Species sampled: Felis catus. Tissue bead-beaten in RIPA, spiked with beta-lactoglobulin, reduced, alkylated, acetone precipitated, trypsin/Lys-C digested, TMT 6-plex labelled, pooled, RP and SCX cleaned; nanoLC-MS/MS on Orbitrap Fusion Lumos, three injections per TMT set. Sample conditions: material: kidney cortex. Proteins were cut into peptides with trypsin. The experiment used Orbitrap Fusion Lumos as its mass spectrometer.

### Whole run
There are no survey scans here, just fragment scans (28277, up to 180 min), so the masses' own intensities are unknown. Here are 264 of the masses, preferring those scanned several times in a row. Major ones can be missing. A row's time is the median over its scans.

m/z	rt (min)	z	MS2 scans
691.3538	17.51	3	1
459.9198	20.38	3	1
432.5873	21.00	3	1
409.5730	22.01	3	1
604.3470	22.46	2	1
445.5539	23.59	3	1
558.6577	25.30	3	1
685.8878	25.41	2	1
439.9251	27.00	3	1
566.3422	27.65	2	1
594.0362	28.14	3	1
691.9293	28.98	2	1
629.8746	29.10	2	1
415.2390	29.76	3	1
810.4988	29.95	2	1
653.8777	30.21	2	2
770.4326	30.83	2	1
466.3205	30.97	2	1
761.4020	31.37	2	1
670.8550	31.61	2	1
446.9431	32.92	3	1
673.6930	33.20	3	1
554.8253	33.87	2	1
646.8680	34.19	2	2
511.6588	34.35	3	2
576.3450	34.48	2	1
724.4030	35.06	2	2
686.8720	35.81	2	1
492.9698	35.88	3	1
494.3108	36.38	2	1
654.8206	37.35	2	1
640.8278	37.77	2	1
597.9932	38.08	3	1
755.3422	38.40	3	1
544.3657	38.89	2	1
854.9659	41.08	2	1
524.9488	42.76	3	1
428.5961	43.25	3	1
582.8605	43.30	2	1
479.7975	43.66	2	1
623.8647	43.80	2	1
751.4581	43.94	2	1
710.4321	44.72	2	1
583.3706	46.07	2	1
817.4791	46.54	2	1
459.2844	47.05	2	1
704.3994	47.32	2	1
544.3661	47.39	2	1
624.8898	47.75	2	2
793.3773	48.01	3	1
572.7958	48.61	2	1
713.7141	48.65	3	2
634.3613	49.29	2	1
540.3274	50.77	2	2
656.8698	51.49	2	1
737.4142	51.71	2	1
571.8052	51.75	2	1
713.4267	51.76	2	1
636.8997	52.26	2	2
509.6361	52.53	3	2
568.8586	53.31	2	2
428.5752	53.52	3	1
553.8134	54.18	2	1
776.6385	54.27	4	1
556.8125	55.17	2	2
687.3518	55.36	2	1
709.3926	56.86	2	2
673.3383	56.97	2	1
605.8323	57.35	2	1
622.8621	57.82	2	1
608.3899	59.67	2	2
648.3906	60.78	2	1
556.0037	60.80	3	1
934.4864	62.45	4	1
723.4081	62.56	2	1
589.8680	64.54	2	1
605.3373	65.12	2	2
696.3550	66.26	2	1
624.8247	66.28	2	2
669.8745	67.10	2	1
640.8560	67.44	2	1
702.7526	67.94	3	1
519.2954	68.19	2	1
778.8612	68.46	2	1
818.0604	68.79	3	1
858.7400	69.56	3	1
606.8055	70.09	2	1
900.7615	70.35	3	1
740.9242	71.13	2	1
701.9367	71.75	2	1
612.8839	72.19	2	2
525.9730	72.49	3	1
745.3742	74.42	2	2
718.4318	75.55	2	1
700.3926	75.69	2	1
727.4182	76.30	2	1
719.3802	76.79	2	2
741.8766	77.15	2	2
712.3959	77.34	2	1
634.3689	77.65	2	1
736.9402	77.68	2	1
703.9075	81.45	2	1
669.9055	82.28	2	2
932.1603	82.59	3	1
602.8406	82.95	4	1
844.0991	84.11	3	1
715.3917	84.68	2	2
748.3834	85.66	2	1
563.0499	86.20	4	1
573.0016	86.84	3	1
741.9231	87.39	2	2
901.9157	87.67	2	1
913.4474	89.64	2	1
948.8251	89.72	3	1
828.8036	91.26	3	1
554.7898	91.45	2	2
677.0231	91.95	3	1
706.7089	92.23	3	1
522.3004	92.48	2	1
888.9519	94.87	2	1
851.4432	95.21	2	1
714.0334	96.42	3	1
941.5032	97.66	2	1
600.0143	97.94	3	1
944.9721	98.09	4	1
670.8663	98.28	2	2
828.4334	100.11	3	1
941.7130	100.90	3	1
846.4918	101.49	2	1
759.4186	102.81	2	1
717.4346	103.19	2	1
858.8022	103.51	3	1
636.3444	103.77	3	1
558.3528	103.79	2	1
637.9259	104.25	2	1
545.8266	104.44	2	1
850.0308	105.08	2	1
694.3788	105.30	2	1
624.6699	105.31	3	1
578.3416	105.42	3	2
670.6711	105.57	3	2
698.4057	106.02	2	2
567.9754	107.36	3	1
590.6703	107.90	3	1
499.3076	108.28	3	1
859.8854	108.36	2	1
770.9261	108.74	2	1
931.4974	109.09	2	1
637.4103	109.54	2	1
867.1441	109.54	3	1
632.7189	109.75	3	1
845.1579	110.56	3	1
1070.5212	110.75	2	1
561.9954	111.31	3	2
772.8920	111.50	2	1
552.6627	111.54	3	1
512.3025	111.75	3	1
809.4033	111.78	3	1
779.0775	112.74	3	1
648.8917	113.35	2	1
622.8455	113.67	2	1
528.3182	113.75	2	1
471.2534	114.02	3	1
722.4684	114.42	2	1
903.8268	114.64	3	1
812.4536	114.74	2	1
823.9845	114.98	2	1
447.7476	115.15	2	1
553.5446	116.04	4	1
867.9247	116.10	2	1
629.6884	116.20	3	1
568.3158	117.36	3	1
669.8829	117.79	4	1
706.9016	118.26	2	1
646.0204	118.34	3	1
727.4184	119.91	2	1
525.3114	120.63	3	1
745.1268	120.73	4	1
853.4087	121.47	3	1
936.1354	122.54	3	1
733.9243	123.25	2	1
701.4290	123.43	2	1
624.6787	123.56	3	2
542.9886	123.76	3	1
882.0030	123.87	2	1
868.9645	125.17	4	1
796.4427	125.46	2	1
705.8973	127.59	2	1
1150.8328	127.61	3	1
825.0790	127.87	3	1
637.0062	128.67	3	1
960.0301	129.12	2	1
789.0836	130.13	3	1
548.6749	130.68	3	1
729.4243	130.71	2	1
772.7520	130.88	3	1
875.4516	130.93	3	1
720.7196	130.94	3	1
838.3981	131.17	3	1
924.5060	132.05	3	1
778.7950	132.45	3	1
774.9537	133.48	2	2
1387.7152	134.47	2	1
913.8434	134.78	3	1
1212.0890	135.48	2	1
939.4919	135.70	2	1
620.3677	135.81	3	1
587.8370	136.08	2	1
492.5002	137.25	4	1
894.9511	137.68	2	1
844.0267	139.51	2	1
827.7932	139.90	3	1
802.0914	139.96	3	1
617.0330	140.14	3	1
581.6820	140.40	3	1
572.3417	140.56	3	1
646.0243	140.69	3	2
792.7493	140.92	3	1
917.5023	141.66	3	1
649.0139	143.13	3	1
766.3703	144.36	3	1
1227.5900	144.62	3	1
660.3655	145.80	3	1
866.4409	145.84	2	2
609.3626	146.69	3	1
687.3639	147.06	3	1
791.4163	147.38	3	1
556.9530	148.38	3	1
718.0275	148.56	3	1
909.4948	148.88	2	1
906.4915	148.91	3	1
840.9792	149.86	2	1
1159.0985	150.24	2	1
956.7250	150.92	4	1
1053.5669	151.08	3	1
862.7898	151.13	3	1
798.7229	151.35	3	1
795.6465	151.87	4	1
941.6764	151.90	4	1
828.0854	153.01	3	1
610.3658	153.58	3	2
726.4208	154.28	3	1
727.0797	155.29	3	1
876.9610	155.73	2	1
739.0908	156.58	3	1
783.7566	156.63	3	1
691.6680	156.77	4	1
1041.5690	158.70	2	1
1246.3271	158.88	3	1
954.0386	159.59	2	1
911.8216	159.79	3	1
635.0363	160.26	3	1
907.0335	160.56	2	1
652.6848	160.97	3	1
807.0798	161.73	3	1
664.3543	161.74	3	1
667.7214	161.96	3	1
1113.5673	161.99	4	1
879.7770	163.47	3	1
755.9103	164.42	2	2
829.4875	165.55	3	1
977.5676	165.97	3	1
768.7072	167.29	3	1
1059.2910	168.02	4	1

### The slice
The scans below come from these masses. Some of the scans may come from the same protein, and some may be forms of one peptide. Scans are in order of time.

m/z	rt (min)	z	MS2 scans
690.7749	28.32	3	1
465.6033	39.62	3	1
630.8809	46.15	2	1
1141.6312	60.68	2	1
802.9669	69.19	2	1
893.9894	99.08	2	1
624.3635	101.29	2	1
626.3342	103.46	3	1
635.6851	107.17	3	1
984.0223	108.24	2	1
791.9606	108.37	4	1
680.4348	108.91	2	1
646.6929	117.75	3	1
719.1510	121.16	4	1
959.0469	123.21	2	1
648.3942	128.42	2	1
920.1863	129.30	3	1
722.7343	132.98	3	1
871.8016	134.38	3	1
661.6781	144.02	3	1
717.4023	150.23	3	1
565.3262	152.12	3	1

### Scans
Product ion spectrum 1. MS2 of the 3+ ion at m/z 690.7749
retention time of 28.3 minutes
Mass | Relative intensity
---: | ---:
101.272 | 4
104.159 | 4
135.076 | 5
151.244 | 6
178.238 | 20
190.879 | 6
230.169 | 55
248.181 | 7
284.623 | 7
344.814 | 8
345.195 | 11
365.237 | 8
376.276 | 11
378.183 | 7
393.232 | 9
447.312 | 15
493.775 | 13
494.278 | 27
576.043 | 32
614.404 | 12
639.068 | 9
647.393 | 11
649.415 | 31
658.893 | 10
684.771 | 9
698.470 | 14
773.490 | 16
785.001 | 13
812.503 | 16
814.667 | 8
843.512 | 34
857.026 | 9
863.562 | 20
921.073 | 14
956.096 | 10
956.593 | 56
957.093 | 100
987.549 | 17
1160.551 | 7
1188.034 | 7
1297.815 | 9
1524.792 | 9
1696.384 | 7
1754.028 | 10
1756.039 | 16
Sequence: (tmt)-DAK(tmt)PK(tmt)PVAEAK(tmt) [almost certain]
Protein: Microtubule-associated protein (MAP4, A0ABI8AQJ9)
Fragment assignments: 230.17 [tag ion], 345.20 [b1], 376.28 [y1], 447.31 [y2], 576.04 [y10 3+], 614.40 [b5 2+], 647.39 [y4], 649.42 [y8 2+], 684.77 [parent-H2O 3+], 773.49 [b3], 812.50 [b9 2+], 843.51 [y6], 863.56 [y10 2+], 1297.82 [y8]

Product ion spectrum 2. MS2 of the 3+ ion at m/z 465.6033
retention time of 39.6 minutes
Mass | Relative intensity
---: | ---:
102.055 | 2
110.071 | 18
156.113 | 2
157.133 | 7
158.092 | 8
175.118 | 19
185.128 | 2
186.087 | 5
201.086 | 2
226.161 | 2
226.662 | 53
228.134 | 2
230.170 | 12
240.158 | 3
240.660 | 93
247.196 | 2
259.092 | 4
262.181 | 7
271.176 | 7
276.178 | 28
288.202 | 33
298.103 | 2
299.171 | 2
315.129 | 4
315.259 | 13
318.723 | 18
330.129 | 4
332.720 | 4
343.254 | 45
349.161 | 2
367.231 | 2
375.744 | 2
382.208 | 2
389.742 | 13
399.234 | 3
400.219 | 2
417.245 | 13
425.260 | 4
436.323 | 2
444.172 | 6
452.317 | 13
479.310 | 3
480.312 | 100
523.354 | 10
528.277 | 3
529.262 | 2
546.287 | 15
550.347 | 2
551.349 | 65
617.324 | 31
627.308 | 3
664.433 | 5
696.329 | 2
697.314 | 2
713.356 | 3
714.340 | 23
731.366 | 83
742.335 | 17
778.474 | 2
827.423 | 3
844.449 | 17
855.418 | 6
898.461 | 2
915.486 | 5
Sequence: (tmt)-LHAINAEEIR [almost certain]
Protein: Enoyl-CoA delta isomerase 2 (ECI2, A0ABI8A2R4)
Fragment assignments: 102.06 [immonium E], 110.07 [immonium H], 157.13 [int(AI-CO)], 158.09 [y1-NH3], 175.12 [y1], 185.13 [int(AI)], 186.09 [int(NA)], 201.09 [int(AE)], 228.13 [int(IN)], 230.17 [tag ion], 240.66 [b2 2+], 259.09 [int(EE)], 271.18 [y2-NH3], 276.18 [b3 2+], 288.20 [y2], 299.17 [int(AIN)], 315.13 [int(NAE)], 315.26 [a1], 330.13 [int(AEE)], 332.72 [b4 2+], 343.25 [b1], 389.74 [b5 2+], 399.23 [y3-H2O], 400.22 [y3-NH3], 417.25 [y3], 425.26 [b6 2+], 444.17 [int(NAEE)], 452.32 [a2], 480.31 [b2], 523.35 [a3], 528.28 [y4-H2O], 529.26 [y4-NH3], 546.29 [y4], 551.35 [b3], 617.32 [y5], 664.43 [b4], 713.36 [y6-H2O], 714.34 [y6-NH3], 731.37 [y6], 778.47 [b5], 827.42 [y7-NH3], 844.45 [y7], 898.46 [y8-NH3], 915.49 [y8]

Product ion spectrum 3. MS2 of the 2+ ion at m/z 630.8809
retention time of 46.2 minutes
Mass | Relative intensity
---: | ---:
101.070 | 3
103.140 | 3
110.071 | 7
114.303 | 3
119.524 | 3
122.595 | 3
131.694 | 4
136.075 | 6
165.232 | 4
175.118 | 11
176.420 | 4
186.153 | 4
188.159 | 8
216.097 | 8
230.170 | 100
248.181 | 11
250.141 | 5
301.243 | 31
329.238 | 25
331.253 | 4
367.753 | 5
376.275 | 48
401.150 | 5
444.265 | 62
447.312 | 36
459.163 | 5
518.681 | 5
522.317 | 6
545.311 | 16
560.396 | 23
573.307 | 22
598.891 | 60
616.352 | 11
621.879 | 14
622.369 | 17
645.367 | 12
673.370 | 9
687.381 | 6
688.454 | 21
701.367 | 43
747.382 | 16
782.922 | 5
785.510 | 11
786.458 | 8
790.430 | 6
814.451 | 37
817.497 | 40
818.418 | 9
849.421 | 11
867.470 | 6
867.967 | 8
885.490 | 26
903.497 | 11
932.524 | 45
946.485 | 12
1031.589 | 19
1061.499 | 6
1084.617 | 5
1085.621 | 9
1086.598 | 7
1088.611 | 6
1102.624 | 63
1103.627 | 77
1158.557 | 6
Sequence: (tmt)-VDEQLAK(tmt) [almost certain]
Protein: Annexin (ANXA3, A0ABI7ZDA7)
Fragment assignments: 101.07 [immonium Q], 230.17 [tag ion], 301.24 [a1], 329.24 [b1], 376.28 [y1], 444.27 [b2], 447.31 [y2], 545.31 [a3], 560.40 [y3], 573.31 [b3], 621.88 [parent-H2O 2+], 622.37 [parent-NH3 2+], 673.37 [a4], 688.45 [y4], 701.37 [b4], 786.46 [a5], 814.45 [b5], 817.50 [y5], 867.47 [b6-H2O], 885.49 [b6], 932.52 [y6]

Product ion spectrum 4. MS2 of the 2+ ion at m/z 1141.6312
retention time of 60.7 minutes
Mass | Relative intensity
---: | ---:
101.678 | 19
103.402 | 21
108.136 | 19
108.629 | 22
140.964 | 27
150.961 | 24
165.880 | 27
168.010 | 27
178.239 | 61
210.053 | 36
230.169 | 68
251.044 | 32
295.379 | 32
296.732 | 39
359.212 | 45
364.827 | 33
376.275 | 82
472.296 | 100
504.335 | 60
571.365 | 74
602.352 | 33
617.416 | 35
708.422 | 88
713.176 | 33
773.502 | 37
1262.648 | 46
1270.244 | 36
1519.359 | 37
Sequence: (tmt)-EIVHLQAGQC(cam)GNQIGAK(tmt) isolated at M+1 [about even] or (tmt)-EIVHIQAGQC(cam)GNQIGAK(tmt) isolated at M+1 [about even]
The sequence fits with Ile and with Leu.
Protein: Tubulin beta chain (TUBB4B, A0ABI8AL25)
Fragment assignments (best match): 230.17 [tag ion], 359.21 [b1], 376.28 [y1], 472.30 [b2], 504.34 [y3], 571.37 [b3], 617.42 [y4], 708.42 [b4]

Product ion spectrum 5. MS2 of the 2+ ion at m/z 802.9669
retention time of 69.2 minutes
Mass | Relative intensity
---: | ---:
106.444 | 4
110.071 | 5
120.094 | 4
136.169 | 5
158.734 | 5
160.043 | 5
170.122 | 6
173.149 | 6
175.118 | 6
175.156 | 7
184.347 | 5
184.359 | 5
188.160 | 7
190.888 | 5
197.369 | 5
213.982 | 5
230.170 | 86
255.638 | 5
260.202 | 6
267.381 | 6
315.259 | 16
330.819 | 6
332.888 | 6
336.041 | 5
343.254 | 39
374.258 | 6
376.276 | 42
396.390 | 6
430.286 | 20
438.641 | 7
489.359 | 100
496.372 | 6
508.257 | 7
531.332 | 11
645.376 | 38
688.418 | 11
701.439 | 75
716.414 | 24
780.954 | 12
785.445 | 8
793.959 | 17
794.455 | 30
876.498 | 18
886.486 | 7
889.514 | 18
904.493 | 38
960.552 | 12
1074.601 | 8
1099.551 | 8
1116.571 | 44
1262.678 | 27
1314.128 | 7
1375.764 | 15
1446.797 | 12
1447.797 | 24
Sequence: (tmt)-LSTNASTPDLK(tmt) [almost certain]
Protein: Microtubule-associated protein (MAP4, A0ABI8AQJ9)
Fragment assignments: 230.17 [tag ion], 315.26 [a1], 343.25 [b1], 376.28 [y1], 430.29 [b2], 489.36 [y2], 531.33 [b3], 645.38 [b4], 688.42 [a5], 701.44 [y4], 716.41 [b5], 793.96 [parent-H2O 2+], 794.46 [parent-NH3 2+], 876.50 [a7], 886.49 [b7-H2O], 889.51 [y6], 904.49 [b7], 960.55 [y7], 1074.60 [y8], 1099.55 [b9-NH3], 1116.57 [b9], 1262.68 [y10]

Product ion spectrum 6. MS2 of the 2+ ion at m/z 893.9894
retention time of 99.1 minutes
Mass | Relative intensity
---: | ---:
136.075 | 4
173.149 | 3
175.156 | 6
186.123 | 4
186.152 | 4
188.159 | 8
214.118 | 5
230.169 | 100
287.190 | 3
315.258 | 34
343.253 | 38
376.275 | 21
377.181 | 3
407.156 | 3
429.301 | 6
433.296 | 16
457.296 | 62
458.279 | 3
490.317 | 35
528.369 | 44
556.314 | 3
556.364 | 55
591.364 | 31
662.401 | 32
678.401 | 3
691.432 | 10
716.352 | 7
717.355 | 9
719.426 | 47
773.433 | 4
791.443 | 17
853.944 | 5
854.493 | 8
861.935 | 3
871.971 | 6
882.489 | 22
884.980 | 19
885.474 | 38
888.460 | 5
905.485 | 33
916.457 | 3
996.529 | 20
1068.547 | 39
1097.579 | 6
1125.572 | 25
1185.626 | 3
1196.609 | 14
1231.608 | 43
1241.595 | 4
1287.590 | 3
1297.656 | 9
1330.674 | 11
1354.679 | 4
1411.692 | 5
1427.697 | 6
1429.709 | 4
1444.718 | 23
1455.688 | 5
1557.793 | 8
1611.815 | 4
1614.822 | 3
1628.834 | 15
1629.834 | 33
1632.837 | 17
Sequence: (tmt)-INVYYNEATGGK(tmt) [almost certain]
Protein: Tubulin beta chain (TUBB4B, A0ABI8AL25)
Fragment assignments: 136.08 [immonium Y], 186.12 [int(NV-CO)], 214.12 [int(NV)], 230.17 [tag ion], 315.26 [a1], 343.25 [b1], 376.28 [y1], 377.18 [int(NVY)], 407.16 [int(YNE)], 429.30 [a2], 433.30 [y2], 457.30 [b2], 490.32 [y3], 528.37 [a3], 556.36 [b3], 591.36 [y4], 662.40 [y5], 691.43 [a4], 719.43 [b4], 773.43 [y6-H2O], 791.44 [y6], 854.49 [a5], 882.49 [b5], 884.98 [parent-H2O 2+], 885.47 [parent-NH3 2+], 888.46 [y7-NH3], 905.49 [y7], 996.53 [b6], 1068.55 [y8], 1097.58 [a7], 1125.57 [b7], 1196.61 [b8], 1231.61 [y9], 1297.66 [b9], 1330.67 [y10], 1354.68 [b10], 1411.69 [b11], 1427.70 [y11-NH3], 1444.72 [y11]

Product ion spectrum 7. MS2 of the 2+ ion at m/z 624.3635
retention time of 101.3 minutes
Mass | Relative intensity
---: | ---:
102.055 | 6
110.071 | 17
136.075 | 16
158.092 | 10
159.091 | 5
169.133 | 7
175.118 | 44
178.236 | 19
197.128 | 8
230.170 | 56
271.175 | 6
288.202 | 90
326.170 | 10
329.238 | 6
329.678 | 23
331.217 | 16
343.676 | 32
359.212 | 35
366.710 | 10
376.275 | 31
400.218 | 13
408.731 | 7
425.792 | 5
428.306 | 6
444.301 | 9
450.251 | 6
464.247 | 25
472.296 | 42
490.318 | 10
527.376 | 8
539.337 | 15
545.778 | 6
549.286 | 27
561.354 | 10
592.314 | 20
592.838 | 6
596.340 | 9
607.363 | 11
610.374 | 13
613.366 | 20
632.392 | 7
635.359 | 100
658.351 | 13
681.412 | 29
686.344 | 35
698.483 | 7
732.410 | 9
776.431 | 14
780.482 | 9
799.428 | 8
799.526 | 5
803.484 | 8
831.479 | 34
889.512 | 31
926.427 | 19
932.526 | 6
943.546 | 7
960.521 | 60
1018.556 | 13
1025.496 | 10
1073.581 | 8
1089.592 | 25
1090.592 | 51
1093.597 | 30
Sequence: (tmt)-ELYPVELR [almost certain]
Protein: DNA/pantothenate metabolism flavoprotein C-terminal domain-containing protein (PPCS, A0ABI8ABC3)
Fragment assignments: 102.06 [immonium E], 136.08 [immonium Y], 158.09 [y1-NH3], 169.13 [int(PV-CO)], 175.12 [y1], 197.13 [int(PV)], 230.17 [tag ion], 271.18 [y2-NH3], 288.20 [y2], 326.17 [int(PVE)], 331.22 [a1], 359.21 [b1], 400.22 [y3-NH3], 444.30 [a2], 472.30 [b2], 596.34 [y5-NH3], 607.36 [a3], 613.37 [y5], 635.36 [b3], 732.41 [b4], 776.43 [y6], 803.48 [a5], 831.48 [b5], 889.51 [y7], 932.53 [a6], 960.52 [b6]

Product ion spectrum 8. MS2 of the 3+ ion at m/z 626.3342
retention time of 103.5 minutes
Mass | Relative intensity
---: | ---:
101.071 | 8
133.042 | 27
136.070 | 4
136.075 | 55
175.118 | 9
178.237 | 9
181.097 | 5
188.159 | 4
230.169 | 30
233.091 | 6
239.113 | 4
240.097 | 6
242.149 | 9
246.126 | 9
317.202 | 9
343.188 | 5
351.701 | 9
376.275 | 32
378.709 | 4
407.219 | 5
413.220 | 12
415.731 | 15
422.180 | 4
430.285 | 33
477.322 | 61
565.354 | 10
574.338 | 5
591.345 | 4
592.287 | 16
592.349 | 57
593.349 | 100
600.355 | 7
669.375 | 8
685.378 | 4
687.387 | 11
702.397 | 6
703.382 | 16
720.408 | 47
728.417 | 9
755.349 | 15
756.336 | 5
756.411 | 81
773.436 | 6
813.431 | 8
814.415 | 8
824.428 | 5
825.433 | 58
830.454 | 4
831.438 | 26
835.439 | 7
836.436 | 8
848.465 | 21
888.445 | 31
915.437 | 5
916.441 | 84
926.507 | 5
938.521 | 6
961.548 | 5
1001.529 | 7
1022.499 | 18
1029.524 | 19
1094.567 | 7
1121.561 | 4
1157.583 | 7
Sequence: (tmt)-SLYYC(cam)IQQDTK(tmt) [almost certain]
Protein: Annexin (ANXA2, A0ABI8A2I2)
Fragment assignments: 101.07 [immonium Q], 133.04 [immonium C(cam)], 136.08 [immonium Y], 230.17 [tag ion], 242.15 [int(IQ)], 317.20 [b1], 351.70 [y4-H2O 2+], 376.28 [y1], 415.73 [y5-H2O 2+], 430.29 [b2], 477.32 [y2], 565.35 [a3], 574.34 [y3-H2O], 592.35 [y3], 593.35 [b3], 702.40 [y4-H2O], 703.38 [y4-NH3], 720.41 [y4], 728.42 [a4], 756.41 [b4], 830.45 [y5-H2O], 831.44 [y5-NH3], 848.47 [y5], 888.45 [a5], 916.44 [b5], 961.55 [y6], 1001.53 [a6], 1029.52 [b6], 1157.58 [b7]

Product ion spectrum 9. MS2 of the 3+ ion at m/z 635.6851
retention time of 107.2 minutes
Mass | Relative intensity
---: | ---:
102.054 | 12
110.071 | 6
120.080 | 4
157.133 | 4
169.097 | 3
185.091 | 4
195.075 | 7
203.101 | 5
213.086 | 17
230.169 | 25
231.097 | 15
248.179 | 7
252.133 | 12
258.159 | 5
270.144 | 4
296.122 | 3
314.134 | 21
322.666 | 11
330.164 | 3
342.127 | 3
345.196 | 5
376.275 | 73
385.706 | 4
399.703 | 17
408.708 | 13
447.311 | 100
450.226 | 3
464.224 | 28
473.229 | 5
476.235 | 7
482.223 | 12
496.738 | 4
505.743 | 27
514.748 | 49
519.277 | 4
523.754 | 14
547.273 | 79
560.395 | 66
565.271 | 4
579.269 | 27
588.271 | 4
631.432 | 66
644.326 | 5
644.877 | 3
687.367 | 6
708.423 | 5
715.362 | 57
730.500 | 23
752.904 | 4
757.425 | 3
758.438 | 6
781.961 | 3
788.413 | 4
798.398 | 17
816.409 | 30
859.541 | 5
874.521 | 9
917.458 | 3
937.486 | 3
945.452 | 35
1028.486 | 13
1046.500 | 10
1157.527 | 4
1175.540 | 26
Sequence: (tmt)-DMAPATETEVALAK(tmt) [almost certain]
Protein: Microtubule-associated protein (MAP4, A0ABI8AQJ9)
Fragment assignments: 102.05 [immonium E], 169.10 [int(AP)], 203.10 [int(TE-CO)], 213.09 [int(TE-H2O)], 230.17 [tag ion], 231.10 [int(TE)], 252.13 [int(PAT-H2O)], 270.14 [int(PAT)], 330.16 [int(TEV)], 345.20 [b1], 376.28 [y1], 447.31 [y2], 476.24 [b2], 519.28 [a3], 547.27 [b3], 560.40 [y3], 631.43 [y4], 644.33 [b4], 687.37 [a5], 715.36 [b5], 730.50 [y5], 788.41 [a6], 798.40 [b6-H2O], 816.41 [b6], 859.54 [y6], 917.46 [a7], 945.45 [b7], 1028.49 [b8-H2O], 1046.50 [b8], 1157.53 [b9-H2O], 1175.54 [b9]

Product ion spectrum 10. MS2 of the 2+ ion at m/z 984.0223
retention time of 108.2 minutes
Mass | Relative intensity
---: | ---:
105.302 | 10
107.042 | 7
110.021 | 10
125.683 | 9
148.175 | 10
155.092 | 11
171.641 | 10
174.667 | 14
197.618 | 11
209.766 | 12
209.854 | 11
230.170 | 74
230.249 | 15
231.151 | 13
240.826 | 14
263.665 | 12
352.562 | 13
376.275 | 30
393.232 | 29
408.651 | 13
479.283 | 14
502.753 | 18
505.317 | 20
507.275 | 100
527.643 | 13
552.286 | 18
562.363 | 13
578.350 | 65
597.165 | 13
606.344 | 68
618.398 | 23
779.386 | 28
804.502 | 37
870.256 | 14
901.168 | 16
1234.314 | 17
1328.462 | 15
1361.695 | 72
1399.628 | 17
Sequence: (tmt)-YNVPTDEDSVLEK(tmt) [almost certain]
Protein: Microtubule-associated protein (MAP4, A0ABI8AQJ9)
Fragment assignments: 230.17 [tag ion], 376.28 [y1], 393.23 [b1], 479.28 [a2], 505.32 [y2], 507.28 [b2], 578.35 [a3], 606.34 [b3], 618.40 [y3], 804.50 [y5], 1361.70 [y10]

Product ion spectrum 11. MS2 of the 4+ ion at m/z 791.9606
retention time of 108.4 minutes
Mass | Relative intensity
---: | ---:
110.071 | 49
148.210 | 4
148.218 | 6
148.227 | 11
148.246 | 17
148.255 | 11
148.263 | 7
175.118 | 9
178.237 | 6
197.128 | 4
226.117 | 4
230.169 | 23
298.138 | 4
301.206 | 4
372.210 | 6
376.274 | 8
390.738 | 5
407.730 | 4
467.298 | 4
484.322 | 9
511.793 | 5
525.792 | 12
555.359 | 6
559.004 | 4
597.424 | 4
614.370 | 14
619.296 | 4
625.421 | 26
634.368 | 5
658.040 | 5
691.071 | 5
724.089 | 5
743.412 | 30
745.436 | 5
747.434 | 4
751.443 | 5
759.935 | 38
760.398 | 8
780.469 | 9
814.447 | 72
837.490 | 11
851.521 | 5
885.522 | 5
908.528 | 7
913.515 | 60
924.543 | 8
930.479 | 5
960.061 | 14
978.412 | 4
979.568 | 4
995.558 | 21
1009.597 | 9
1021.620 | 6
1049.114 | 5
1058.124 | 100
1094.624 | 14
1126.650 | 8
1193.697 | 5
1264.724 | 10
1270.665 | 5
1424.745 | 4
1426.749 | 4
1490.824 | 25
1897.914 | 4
Sequence: (tmt)-ALAEEAVHPVAK(tmt)PEAVVSAGPQAPVLR [almost certain]
Protein: Large ribosomal subunit protein uL4m (MRPL4, A0ABI7Z8E4)
Fragment assignments: 110.07 [immonium H], 175.12 [y1], 197.13 [int(PV)], 226.12 [int(PQ)], 230.17 [tag ion], 298.14 [int(PEA)], 301.21 [b1], 390.74 [y7 2+], 467.30 [y4-NH3], 484.32 [y4], 525.79 [b8 2+], 555.36 [y5], 559.00 [b12 3+], 614.37 [b4], 625.42 [int(PVAK(tmt))], 634.37 [b14 3+], 658.04 [b15 3+], 691.07 [b16 3+], 724.09 [b17 3+], 743.41 [b5], 751.44 [y20 3+], 780.47 [y7], 814.45 [b6], 837.49 [y8], 851.52 [int(PVAK(tmt)PE)], 885.52 [a7], 908.53 [y9], 913.52 [b7], 924.54 [y16 2+], 960.06 [y17 2+], 995.56 [y10], 1009.60 [y18 2+], 1049.11 [y19-H2O 2+], 1058.12 [y19 2+], 1094.62 [y11], 1126.65 [y20 2+], 1193.70 [y12], 1264.72 [y13], 1490.82 [y15]

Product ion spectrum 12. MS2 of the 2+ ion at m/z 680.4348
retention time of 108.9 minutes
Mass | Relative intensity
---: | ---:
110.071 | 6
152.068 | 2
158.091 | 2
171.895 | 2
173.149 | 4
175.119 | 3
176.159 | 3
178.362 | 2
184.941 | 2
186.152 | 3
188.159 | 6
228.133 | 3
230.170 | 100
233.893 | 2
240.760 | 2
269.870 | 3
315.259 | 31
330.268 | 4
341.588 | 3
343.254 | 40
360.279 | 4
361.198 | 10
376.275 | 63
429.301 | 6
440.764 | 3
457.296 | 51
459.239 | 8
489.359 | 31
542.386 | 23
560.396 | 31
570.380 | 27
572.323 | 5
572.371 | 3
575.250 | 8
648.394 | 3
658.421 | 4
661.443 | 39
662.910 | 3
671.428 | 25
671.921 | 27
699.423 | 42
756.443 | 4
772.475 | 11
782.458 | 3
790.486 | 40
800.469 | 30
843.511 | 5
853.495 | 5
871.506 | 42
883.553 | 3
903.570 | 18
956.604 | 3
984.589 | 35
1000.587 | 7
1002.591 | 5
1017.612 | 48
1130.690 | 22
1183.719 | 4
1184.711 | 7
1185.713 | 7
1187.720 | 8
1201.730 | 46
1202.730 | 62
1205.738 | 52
Sequence: (tmt)-LNIETAIK(tmt) [almost certain]
Protein: Annexin (ANXA2, A0ABI8A2I2)
Fragment assignments: 228.13 [int(NI)], 230.17 [tag ion], 315.26 [a1], 343.25 [b1], 376.28 [y1], 429.30 [a2], 457.30 [b2], 489.36 [y2], 542.39 [a3], 560.40 [y3], 570.38 [b3], 661.44 [y4], 671.43 [parent-H2O 2+], 671.92 [parent-NH3 2+], 699.42 [b4], 772.48 [y5-H2O], 782.46 [b5-H2O], 790.49 [y5], 800.47 [b5], 843.51 [a6], 853.50 [b6-H2O], 871.51 [b6], 903.57 [y6], 984.59 [b7], 1000.59 [y7-NH3], 1017.61 [y7]

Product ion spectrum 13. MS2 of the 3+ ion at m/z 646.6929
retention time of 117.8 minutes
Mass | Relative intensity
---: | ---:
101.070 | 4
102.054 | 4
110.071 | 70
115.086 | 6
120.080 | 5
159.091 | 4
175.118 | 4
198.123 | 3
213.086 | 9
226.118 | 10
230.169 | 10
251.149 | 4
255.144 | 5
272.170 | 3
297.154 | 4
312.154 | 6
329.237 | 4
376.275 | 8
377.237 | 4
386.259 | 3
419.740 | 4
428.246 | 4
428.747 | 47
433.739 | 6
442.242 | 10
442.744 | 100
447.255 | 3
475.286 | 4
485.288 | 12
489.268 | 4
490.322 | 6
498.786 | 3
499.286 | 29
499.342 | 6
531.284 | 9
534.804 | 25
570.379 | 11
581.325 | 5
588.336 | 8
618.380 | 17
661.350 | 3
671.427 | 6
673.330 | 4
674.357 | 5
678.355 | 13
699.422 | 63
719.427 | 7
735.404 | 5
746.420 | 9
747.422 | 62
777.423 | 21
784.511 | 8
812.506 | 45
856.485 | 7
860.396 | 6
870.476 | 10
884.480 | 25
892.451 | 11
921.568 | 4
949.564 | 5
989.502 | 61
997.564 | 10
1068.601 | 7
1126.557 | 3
Sequence: (tmt)-VGLAELHPDVFSTAPR [almost certain]
Protein: Large ribosomal subunit protein uL4m (MRPL4, A0ABI7Z8E4)
Fragment assignments: 102.05 [immonium E], 110.07 [immonium H], 120.08 [immonium F], 175.12 [y1], 230.17 [tag ion], 255.14 [y2-NH3], 272.17 [y2], 312.15 [int(PDV)], 329.24 [b1], 386.26 [b2], 475.29 [b7 2+], 499.34 [b3], 531.28 [y5], 570.38 [b4], 581.33 [b9 2+], 671.43 [a5], 678.36 [y6], 699.42 [b5], 777.42 [y7], 784.51 [a6], 812.51 [b6], 892.45 [y8], 921.57 [a7], 949.56 [b7], 989.50 [y9], 1126.56 [y10]

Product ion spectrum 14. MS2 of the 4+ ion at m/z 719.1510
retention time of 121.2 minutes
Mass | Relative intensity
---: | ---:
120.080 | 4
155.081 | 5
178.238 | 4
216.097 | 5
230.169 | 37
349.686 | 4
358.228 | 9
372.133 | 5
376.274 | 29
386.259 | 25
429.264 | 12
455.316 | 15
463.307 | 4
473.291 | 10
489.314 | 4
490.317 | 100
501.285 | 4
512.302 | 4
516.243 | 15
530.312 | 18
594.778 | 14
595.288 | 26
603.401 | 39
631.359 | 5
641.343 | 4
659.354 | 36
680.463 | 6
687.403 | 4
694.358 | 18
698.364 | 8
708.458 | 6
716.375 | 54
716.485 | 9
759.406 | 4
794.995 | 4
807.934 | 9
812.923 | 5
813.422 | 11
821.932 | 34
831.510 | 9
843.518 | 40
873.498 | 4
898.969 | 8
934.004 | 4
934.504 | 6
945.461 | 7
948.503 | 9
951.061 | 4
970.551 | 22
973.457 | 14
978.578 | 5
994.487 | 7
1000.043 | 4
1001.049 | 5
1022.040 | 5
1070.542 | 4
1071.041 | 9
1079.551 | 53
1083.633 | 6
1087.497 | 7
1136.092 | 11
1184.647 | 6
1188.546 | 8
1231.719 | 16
Sequence: (tmt)-QATEGPC(cam)NTPK(tmt)PGVFDLINK(tmt) [almost certain]
Protein: Enoyl-CoA delta isomerase 2 (ECI2, A0ABI8A2R4)
Fragment assignments: 120.08 [immonium F], 155.08 [int(GP)], 216.10 [int(NT)], 230.17 [tag ion], 358.23 [b1], 372.13 [int(PC(cam)N)], 376.27 [y1], 429.26 [b2], 455.32 [int(PK(tmt))], 473.29 [y2-NH3], 490.32 [y2], 512.30 [b3-H2O], 516.24 [int(PGVFD)], 530.31 [b3], 603.40 [y3], 631.36 [a4], 641.34 [b4-H2O], 659.35 [b4], 698.36 [b5-H2O], 708.46 [int(PK(tmt)PGV)], 716.38 [b5], 716.49 [y4], 795.00 [y10 2+], 812.92 [b11-H2O 2+], 813.42 [b6], 821.93 [b11 2+], 831.51 [y5], 843.52 [y11 2+], 898.97 [b13 2+], 945.46 [a7], 948.50 [b14 2+], 951.06 [y13 2+], 973.46 [b7], 978.58 [y6], 1022.04 [b15 2+], 1070.54 [b16-H2O 2+], 1071.04 [b16-NH3 2+], 1079.55 [b16 2+], 1087.50 [b8], 1136.09 [b17 2+], 1188.55 [b9], 1231.72 [y9]

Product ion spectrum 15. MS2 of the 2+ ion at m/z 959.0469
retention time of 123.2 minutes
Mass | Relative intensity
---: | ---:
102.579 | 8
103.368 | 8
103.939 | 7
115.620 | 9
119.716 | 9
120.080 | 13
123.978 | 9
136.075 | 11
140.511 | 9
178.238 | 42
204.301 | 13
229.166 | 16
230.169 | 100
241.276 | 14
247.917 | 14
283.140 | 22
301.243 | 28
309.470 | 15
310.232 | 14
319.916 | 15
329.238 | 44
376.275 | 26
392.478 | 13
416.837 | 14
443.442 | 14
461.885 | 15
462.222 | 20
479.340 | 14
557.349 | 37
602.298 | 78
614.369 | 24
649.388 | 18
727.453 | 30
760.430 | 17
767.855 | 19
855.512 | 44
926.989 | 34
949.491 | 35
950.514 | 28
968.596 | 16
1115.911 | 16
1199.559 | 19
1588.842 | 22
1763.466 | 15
Sequence: (tmt)-VVEGLQIGNEC(cam)LK(tmt) [almost certain]
Protein: Charged multivesicular body protein 6 (CHMP6, A0ABI7ZRT6)
Fragment assignments: 230.17 [tag ion], 301.24 [a1], 329.24 [b1], 376.28 [y1], 557.35 [b3], 614.37 [b4], 649.39 [y3], 727.45 [b5], 855.51 [b6], 949.49 [y6], 968.60 [b7], 1588.84 [y12]

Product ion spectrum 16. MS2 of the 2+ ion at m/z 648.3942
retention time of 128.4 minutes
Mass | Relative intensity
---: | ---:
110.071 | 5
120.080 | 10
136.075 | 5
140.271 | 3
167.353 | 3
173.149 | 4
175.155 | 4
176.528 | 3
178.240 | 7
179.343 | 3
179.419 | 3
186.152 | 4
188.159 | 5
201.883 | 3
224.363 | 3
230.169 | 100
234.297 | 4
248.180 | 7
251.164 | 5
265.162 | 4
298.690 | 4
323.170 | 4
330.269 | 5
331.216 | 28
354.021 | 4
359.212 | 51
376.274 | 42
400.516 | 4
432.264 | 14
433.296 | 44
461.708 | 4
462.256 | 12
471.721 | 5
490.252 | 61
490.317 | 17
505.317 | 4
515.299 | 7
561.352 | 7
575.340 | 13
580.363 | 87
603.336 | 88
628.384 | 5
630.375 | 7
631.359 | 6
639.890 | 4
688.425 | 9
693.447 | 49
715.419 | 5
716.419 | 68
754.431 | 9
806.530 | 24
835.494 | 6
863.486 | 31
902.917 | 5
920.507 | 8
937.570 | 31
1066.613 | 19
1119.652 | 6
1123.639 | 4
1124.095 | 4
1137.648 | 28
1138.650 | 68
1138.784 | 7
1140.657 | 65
Sequence: (tmt)-EMLIFGK(tmt) [almost certain]
Protein: Enoyl-CoA delta isomerase 2 (ECI2, A0ABI8A2R4)
Fragment assignments: 120.08 [immonium F], 230.17 [tag ion], 331.22 [a1], 359.21 [b1], 376.27 [y1], 433.30 [y2], 462.26 [a2], 490.25 [b2], 575.34 [a3], 580.36 [y3], 603.34 [b3], 688.43 [a4], 693.45 [y4], 716.42 [b4], 806.53 [y5], 835.49 [a5], 863.49 [b5], 920.51 [b6], 937.57 [y6]

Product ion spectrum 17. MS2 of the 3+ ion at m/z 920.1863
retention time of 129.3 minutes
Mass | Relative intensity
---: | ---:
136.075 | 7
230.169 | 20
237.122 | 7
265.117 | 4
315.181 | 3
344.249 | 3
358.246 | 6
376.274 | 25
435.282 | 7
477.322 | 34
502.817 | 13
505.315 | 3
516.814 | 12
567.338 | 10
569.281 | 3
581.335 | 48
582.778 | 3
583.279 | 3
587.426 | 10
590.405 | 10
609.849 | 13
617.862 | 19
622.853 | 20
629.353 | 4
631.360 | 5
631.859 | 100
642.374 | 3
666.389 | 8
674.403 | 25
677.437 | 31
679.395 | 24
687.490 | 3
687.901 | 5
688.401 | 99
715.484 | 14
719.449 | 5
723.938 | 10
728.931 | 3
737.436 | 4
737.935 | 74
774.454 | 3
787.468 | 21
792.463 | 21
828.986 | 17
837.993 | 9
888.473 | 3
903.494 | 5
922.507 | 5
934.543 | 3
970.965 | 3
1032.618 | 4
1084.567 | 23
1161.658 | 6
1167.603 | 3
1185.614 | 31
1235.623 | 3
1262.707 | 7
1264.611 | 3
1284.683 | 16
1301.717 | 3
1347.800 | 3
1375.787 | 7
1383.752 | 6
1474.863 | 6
Sequence: (tmt)-K(tmt)QPGYETLVVTYEDSITK(tmt) [almost certain]
Protein: Enoyl-CoA delta isomerase 2 (ECI2, A0ABI8A2R4)
Fragment assignments: 136.08 [immonium Y], 230.17 [tag ion], 237.12 [int(TY-CO)], 265.12 [int(TY)], 358.25 [b2 2+], 376.27 [y1], 435.28 [b4 2+], 477.32 [y2], 516.81 [b5 2+], 581.34 [b6 2+], 587.43 [b1], 590.41 [y3], 622.85 [b7-H2O 2+], 631.86 [b7 2+], 677.44 [y4], 679.40 [b8-H2O 2+], 687.49 [a2], 688.40 [b8 2+], 715.48 [b2], 728.93 [b9-H2O 2+], 737.94 [b9 2+], 774.45 [y5-H2O], 787.47 [b10 2+], 792.46 [y5], 828.99 [b11-H2O 2+], 837.99 [b11 2+], 903.49 [y6-H2O], 1032.62 [b5], 1084.57 [y7], 1161.66 [b6], 1167.60 [y8-H2O], 1185.61 [y8], 1262.71 [b7], 1284.68 [y9], 1347.80 [a8], 1375.79 [b8], 1383.75 [y10], 1474.86 [b9]

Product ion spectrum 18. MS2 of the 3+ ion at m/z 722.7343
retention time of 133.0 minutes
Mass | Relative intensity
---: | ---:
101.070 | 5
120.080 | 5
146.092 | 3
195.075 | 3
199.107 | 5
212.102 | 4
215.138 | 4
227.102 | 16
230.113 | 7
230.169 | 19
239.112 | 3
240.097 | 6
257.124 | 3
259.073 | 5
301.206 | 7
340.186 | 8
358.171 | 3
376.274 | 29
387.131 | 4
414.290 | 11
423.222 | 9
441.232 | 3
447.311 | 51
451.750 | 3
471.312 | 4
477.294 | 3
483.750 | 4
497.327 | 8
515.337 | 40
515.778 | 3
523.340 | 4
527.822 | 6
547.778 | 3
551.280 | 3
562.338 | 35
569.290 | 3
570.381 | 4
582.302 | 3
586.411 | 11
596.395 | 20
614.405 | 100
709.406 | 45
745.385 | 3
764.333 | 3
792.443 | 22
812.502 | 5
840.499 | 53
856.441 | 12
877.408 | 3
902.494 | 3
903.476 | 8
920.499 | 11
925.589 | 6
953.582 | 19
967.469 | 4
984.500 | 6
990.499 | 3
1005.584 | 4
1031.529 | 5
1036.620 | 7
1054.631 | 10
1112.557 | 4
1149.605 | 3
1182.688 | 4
Sequence: (tmt)-ALTVPELTQQM(ox)FDAK(tmt) [almost certain]
Protein: Tubulin beta chain (TUBB4B, A0ABI8AL25)
Fragment assignments: 101.07 [immonium Q], 120.08 [immonium F], 199.11 [int(PE-CO)], 212.10 [int(TQ-H2O)], 215.14 [int(LT)], 227.10 [int(PE)], 230.11 [int(TQ)], 230.17 [tag ion], 257.12 [int(QQ)], 301.21 [b1], 340.19 [int(PEL)], 358.17 [int(TQQ)], 376.27 [y1], 414.29 [b2], 441.23 [int(PELT)], 447.31 [y2], 483.75 [y6-H2O 2+], 497.33 [b3-H2O], 515.34 [b3], 547.78 [y7-H2O 2+], 562.34 [y3], 569.29 [int(PELTQ)], 586.41 [a4], 596.40 [b4-H2O], 614.41 [b4], 709.41 [y4], 792.44 [y5-CH4SO], 812.50 [a6], 840.50 [b6], 856.44 [y5], 920.50 [y6-CH4SO], 925.59 [a7], 953.58 [b7], 967.47 [y6-NH3], 984.50 [y6], 1036.62 [b8-H2O], 1054.63 [b8], 1112.56 [y7], 1149.61 [y8-CH4SO], 1182.69 [b9]

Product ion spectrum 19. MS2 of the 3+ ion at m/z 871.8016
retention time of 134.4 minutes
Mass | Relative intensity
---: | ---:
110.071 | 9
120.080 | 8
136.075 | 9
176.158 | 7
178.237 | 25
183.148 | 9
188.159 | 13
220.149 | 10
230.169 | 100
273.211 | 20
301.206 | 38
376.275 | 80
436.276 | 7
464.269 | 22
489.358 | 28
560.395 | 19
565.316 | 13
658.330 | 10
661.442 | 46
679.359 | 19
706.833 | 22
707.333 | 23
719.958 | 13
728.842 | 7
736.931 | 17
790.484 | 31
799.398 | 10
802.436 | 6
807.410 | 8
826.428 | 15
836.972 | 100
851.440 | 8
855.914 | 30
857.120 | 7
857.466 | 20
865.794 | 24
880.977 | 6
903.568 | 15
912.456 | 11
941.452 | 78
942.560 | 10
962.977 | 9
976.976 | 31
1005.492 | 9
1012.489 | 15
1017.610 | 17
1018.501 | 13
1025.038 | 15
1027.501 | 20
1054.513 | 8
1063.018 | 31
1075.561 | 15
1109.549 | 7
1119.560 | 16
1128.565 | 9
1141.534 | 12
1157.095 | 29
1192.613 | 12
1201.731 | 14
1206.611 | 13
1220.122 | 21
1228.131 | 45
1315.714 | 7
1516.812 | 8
Compared with scan 12, this peptide measures about 1253.53 Da heavier. Recurring here: scan 12's y1, y2, y3, y4, y5, y6 and y7.
Sequence: (tmt)-AYTNFDAERDALNIETAIK(tmt) [almost certain]
Protein: Annexin (ANXA2, A0ABI8A2I2)
Fragment assignments: 120.08 [immonium F], 136.08 [immonium Y], 230.17 [tag ion], 273.21 [a1], 301.21 [b1], 376.28 [y1], 436.28 [a2], 464.27 [b2], 489.36 [y2], 560.40 [y3], 565.32 [b3], 661.44 [y4], 679.36 [b4], 706.83 [b10 2+], 707.33 [b10 2+ 13C], 736.93 [y11 2+], 790.48 [y5], 826.43 [b5], 836.97 [y13 2+], 855.91 [b13 2+], 865.79 [parent-H2O 3+], 903.57 [y6], 912.46 [b14 2+], 941.45 [b6], 976.98 [b15 2+], 1012.49 [b7], 1017.61 [y7], 1018.50 [b16-H2O 2+], 1025.04 [y16 2+], 1027.50 [b16 2+], 1054.51 [b17-NH3 2+], 1063.02 [b17 2+], 1075.56 [y17 2+], 1119.56 [b18 2+], 1141.53 [b8], 1157.10 [y18 2+], 1201.73 [y9]

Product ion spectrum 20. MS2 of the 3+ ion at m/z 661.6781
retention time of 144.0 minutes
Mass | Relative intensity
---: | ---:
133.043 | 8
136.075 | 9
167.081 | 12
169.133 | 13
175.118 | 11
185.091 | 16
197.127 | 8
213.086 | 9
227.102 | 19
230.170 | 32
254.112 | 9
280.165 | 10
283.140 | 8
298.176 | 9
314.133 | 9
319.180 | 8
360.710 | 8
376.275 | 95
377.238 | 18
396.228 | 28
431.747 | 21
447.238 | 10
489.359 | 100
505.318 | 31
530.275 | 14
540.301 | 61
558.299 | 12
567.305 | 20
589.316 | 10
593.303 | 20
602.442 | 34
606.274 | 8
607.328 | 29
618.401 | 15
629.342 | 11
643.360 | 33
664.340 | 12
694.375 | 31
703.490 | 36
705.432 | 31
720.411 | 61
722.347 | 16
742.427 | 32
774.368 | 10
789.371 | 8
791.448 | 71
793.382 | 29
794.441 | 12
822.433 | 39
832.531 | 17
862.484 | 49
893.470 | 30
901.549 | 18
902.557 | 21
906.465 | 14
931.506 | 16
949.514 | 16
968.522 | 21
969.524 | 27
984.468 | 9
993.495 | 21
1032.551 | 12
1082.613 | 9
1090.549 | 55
Sequence: (tmt)-FYPGQAPSLAEAFAER [almost certain]
Protein: Mitochondrial chaperone BCS1 (BCS1L, A0ABI7YQZ1)
Fragment assignments: 136.08 [immonium Y], 175.12 [y1], 230.17 [tag ion], 280.17 [int(PSL-H2O)], 283.14 [int(PGQ)], 298.18 [int(PSL)], 377.24 [b1], 540.30 [b2], 593.30 [y5], 694.38 [b4], 722.35 [y6], 793.38 [y7], 794.44 [a5], 822.43 [b5], 893.47 [b6], 906.47 [y8], 993.50 [y9], 1090.55 [y10]
Probably mixed in: (tmt)-EFTLAASTTETLLK(tmt) [z=3] - 376.28 [y1], 489.36 [y2], 602.44 [y3], 607.33 [b3], 703.49 [y4], 720.41 [b4], 791.45 [b5], 832.53 [y5], 862.48 [b6], 949.51 [b7]

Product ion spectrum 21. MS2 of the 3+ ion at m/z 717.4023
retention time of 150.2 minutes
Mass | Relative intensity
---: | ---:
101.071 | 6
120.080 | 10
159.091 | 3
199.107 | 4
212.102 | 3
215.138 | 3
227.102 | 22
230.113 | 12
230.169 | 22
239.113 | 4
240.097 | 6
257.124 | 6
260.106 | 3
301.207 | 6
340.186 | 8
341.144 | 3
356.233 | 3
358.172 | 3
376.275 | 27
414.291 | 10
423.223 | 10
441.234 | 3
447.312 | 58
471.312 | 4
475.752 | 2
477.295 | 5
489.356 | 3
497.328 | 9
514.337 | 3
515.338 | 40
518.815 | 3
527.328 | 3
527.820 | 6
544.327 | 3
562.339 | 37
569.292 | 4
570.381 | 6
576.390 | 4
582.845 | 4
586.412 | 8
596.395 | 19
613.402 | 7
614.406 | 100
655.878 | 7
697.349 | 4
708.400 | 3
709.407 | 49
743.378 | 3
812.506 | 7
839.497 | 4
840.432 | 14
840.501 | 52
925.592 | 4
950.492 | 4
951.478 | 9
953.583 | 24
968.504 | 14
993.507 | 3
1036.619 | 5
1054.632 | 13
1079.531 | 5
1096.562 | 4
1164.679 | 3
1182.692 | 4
Relative to scan 18, this peptide measures about 16.00 Da lighter. The peaks in common include scan 18's b6, b7, b8, b9, y1, y2, y3 and y4. Shifted by that mass: that scan's y6 to 968.50, y7 to 1096.56.
Sequence: (tmt)-ALTVPELTQQMFDAK(tmt) [almost certain]
Protein: Tubulin beta chain (TUBB4B, A0ABI8AL25)
Fragment assignments: 101.07 [immonium Q], 120.08 [immonium F], 199.11 [int(PE-CO)], 212.10 [int(TQ-H2O)], 215.14 [int(LT)], 227.10 [int(PE)], 230.11 [int(TQ)], 230.17 [tag ion], 257.12 [int(QQ)], 260.11 [int(QM)], 301.21 [b1], 340.19 [int(PEL)], 358.17 [int(TQQ)], 376.28 [y1], 414.29 [b2], 441.23 [int(PELT)], 447.31 [y2], 475.75 [y6-H2O 2+], 497.33 [b3-H2O], 515.34 [b3], 544.33 [y3-H2O], 562.34 [y3], 569.29 [int(PELTQ)], 586.41 [a4], 596.40 [b4-H2O], 614.41 [b4], 697.35 [int(PELTQQ)], 709.41 [y4], 812.51 [a6], 840.50 [b6], 925.59 [a7], 950.49 [y6-H2O], 951.48 [y6-NH3], 953.58 [b7], 968.50 [y6], 1036.62 [b8-H2O], 1054.63 [b8], 1079.53 [y7-NH3], 1096.56 [y7], 1164.68 [b9-H2O], 1182.69 [b9]

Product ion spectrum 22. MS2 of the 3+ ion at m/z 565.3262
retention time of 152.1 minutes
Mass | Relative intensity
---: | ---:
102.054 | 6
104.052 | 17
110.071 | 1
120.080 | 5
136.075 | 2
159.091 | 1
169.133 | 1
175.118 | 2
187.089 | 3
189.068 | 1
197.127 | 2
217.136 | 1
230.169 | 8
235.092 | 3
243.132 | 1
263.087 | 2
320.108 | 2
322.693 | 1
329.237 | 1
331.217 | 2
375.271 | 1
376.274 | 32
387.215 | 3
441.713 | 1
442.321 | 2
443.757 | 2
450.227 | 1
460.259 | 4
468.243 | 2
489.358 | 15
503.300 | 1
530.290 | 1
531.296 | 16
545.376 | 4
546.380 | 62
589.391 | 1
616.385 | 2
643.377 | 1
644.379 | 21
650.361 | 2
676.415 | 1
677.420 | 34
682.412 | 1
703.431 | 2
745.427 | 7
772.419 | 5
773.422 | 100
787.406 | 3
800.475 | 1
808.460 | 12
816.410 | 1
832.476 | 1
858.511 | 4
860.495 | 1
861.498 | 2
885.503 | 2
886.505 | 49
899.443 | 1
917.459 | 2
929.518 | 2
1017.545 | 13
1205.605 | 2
Sequence: (tmt)-TEALEIMMGLK(tmt) [almost certain]
Protein: Microtubule-associated protein (MAP4, A0ABI8AQJ9)
Fragment assignments: 102.05 [immonium E], 104.05 [immonium M], 189.07 [int(MG)], 230.17 [tag ion], 235.09 [int(MM-CO)], 243.13 [int(LE)], 263.09 [int(MM)], 320.11 [int(MMG)], 331.22 [b1], 376.27 [y1], 460.26 [b2], 489.36 [y2], 503.30 [a3], 531.30 [b3], 546.38 [y3], 616.39 [a4], 644.38 [b4], 677.42 [y4], 745.43 [a5], 773.42 [b5], 808.46 [y5], 858.51 [a6], 886.51 [b6], 1017.55 [b7], 1205.61 [b9]

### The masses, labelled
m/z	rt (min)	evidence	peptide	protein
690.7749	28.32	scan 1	(tmt)-DAK(tmt)PK(tmt)PVAEAK(tmt)	MAP4
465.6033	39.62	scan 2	(tmt)-LHAINAEEIR	ECI2
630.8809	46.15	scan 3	(tmt)-VDEQLAK(tmt)	ANXA3
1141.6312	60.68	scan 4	(tmt)-EIVHLQAGQC(cam)GNQIGAK(tmt) isolated at M+1 (I or L uncertain)	TUBB4B
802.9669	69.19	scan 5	(tmt)-LSTNASTPDLK(tmt)	MAP4
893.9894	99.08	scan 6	(tmt)-INVYYNEATGGK(tmt)	TUBB4B
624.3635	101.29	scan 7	(tmt)-ELYPVELR	PPCS
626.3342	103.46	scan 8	(tmt)-SLYYC(cam)IQQDTK(tmt)	ANXA2
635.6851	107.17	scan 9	(tmt)-DMAPATETEVALAK(tmt)	MAP4
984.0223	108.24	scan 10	(tmt)-YNVPTDEDSVLEK(tmt)	MAP4
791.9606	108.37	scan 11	(tmt)-ALAEEAVHPVAK(tmt)PEAVVSAGPQAPVLR	MRPL4
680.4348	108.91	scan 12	(tmt)-LNIETAIK(tmt)	ANXA2
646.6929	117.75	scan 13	(tmt)-VGLAELHPDVFSTAPR	MRPL4
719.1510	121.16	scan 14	(tmt)-QATEGPC(cam)NTPK(tmt)PGVFDLINK(tmt)	ECI2
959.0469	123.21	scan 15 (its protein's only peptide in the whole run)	(tmt)-VVEGLQIGNEC(cam)LK(tmt)	CHMP6 (rests on one peptide)
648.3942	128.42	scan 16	(tmt)-EMLIFGK(tmt)	ECI2
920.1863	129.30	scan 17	(tmt)-K(tmt)QPGYETLVVTYEDSITK(tmt)	ECI2
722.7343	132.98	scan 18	(tmt)-ALTVPELTQQM(ox)FDAK(tmt)	TUBB4B
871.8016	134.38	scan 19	(tmt)-AYTNFDAERDALNIETAIK(tmt)	ANXA2
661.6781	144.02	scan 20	(tmt)-FYPGQAPSLAEAFAER	BCS1L
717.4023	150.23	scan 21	(tmt)-ALTVPELTQQMFDAK(tmt)	TUBB4B
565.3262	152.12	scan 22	(tmt)-TEALEIMMGLK(tmt)	MAP4

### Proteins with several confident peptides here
- Scans 1, 5, 9, 10 and 22: 5 peptides of Microtubule-associated protein (MAP4, A0ABI8AQJ9). These scans cover residues 239-249, 266-279, 618-630, 1877-1887 and 2030-2040 of its 2258 residues.
- Scans 2, 14, 16 and 17: 4 peptides of Enoyl-CoA delta isomerase 2 (ECI2, A0ABI8A2R4). These scans cover residues 136-155, 200-217, 386-392 and 448-457 of its 482 residues.
- Scans 4, 6, 18 and 21: 3 peptides of Tubulin beta chain (TUBB4B, A0ABI8AL25). These scans cover residues 3-19, 47-58 and 283-297 of its 445 residues.
- Scans 8, 12 and 19: 3 peptides of Annexin (ANXA2, A0ABI8A2I2). These scans cover residues 57-75 and 342-352 of its 367 residues.
- Scans 11 and 13: 2 peptides of Large ribosomal subunit protein uL4m (MRPL4, A0ABI7Z8E4). These scans cover residues 29-55 and 83-98 of its 300 residues.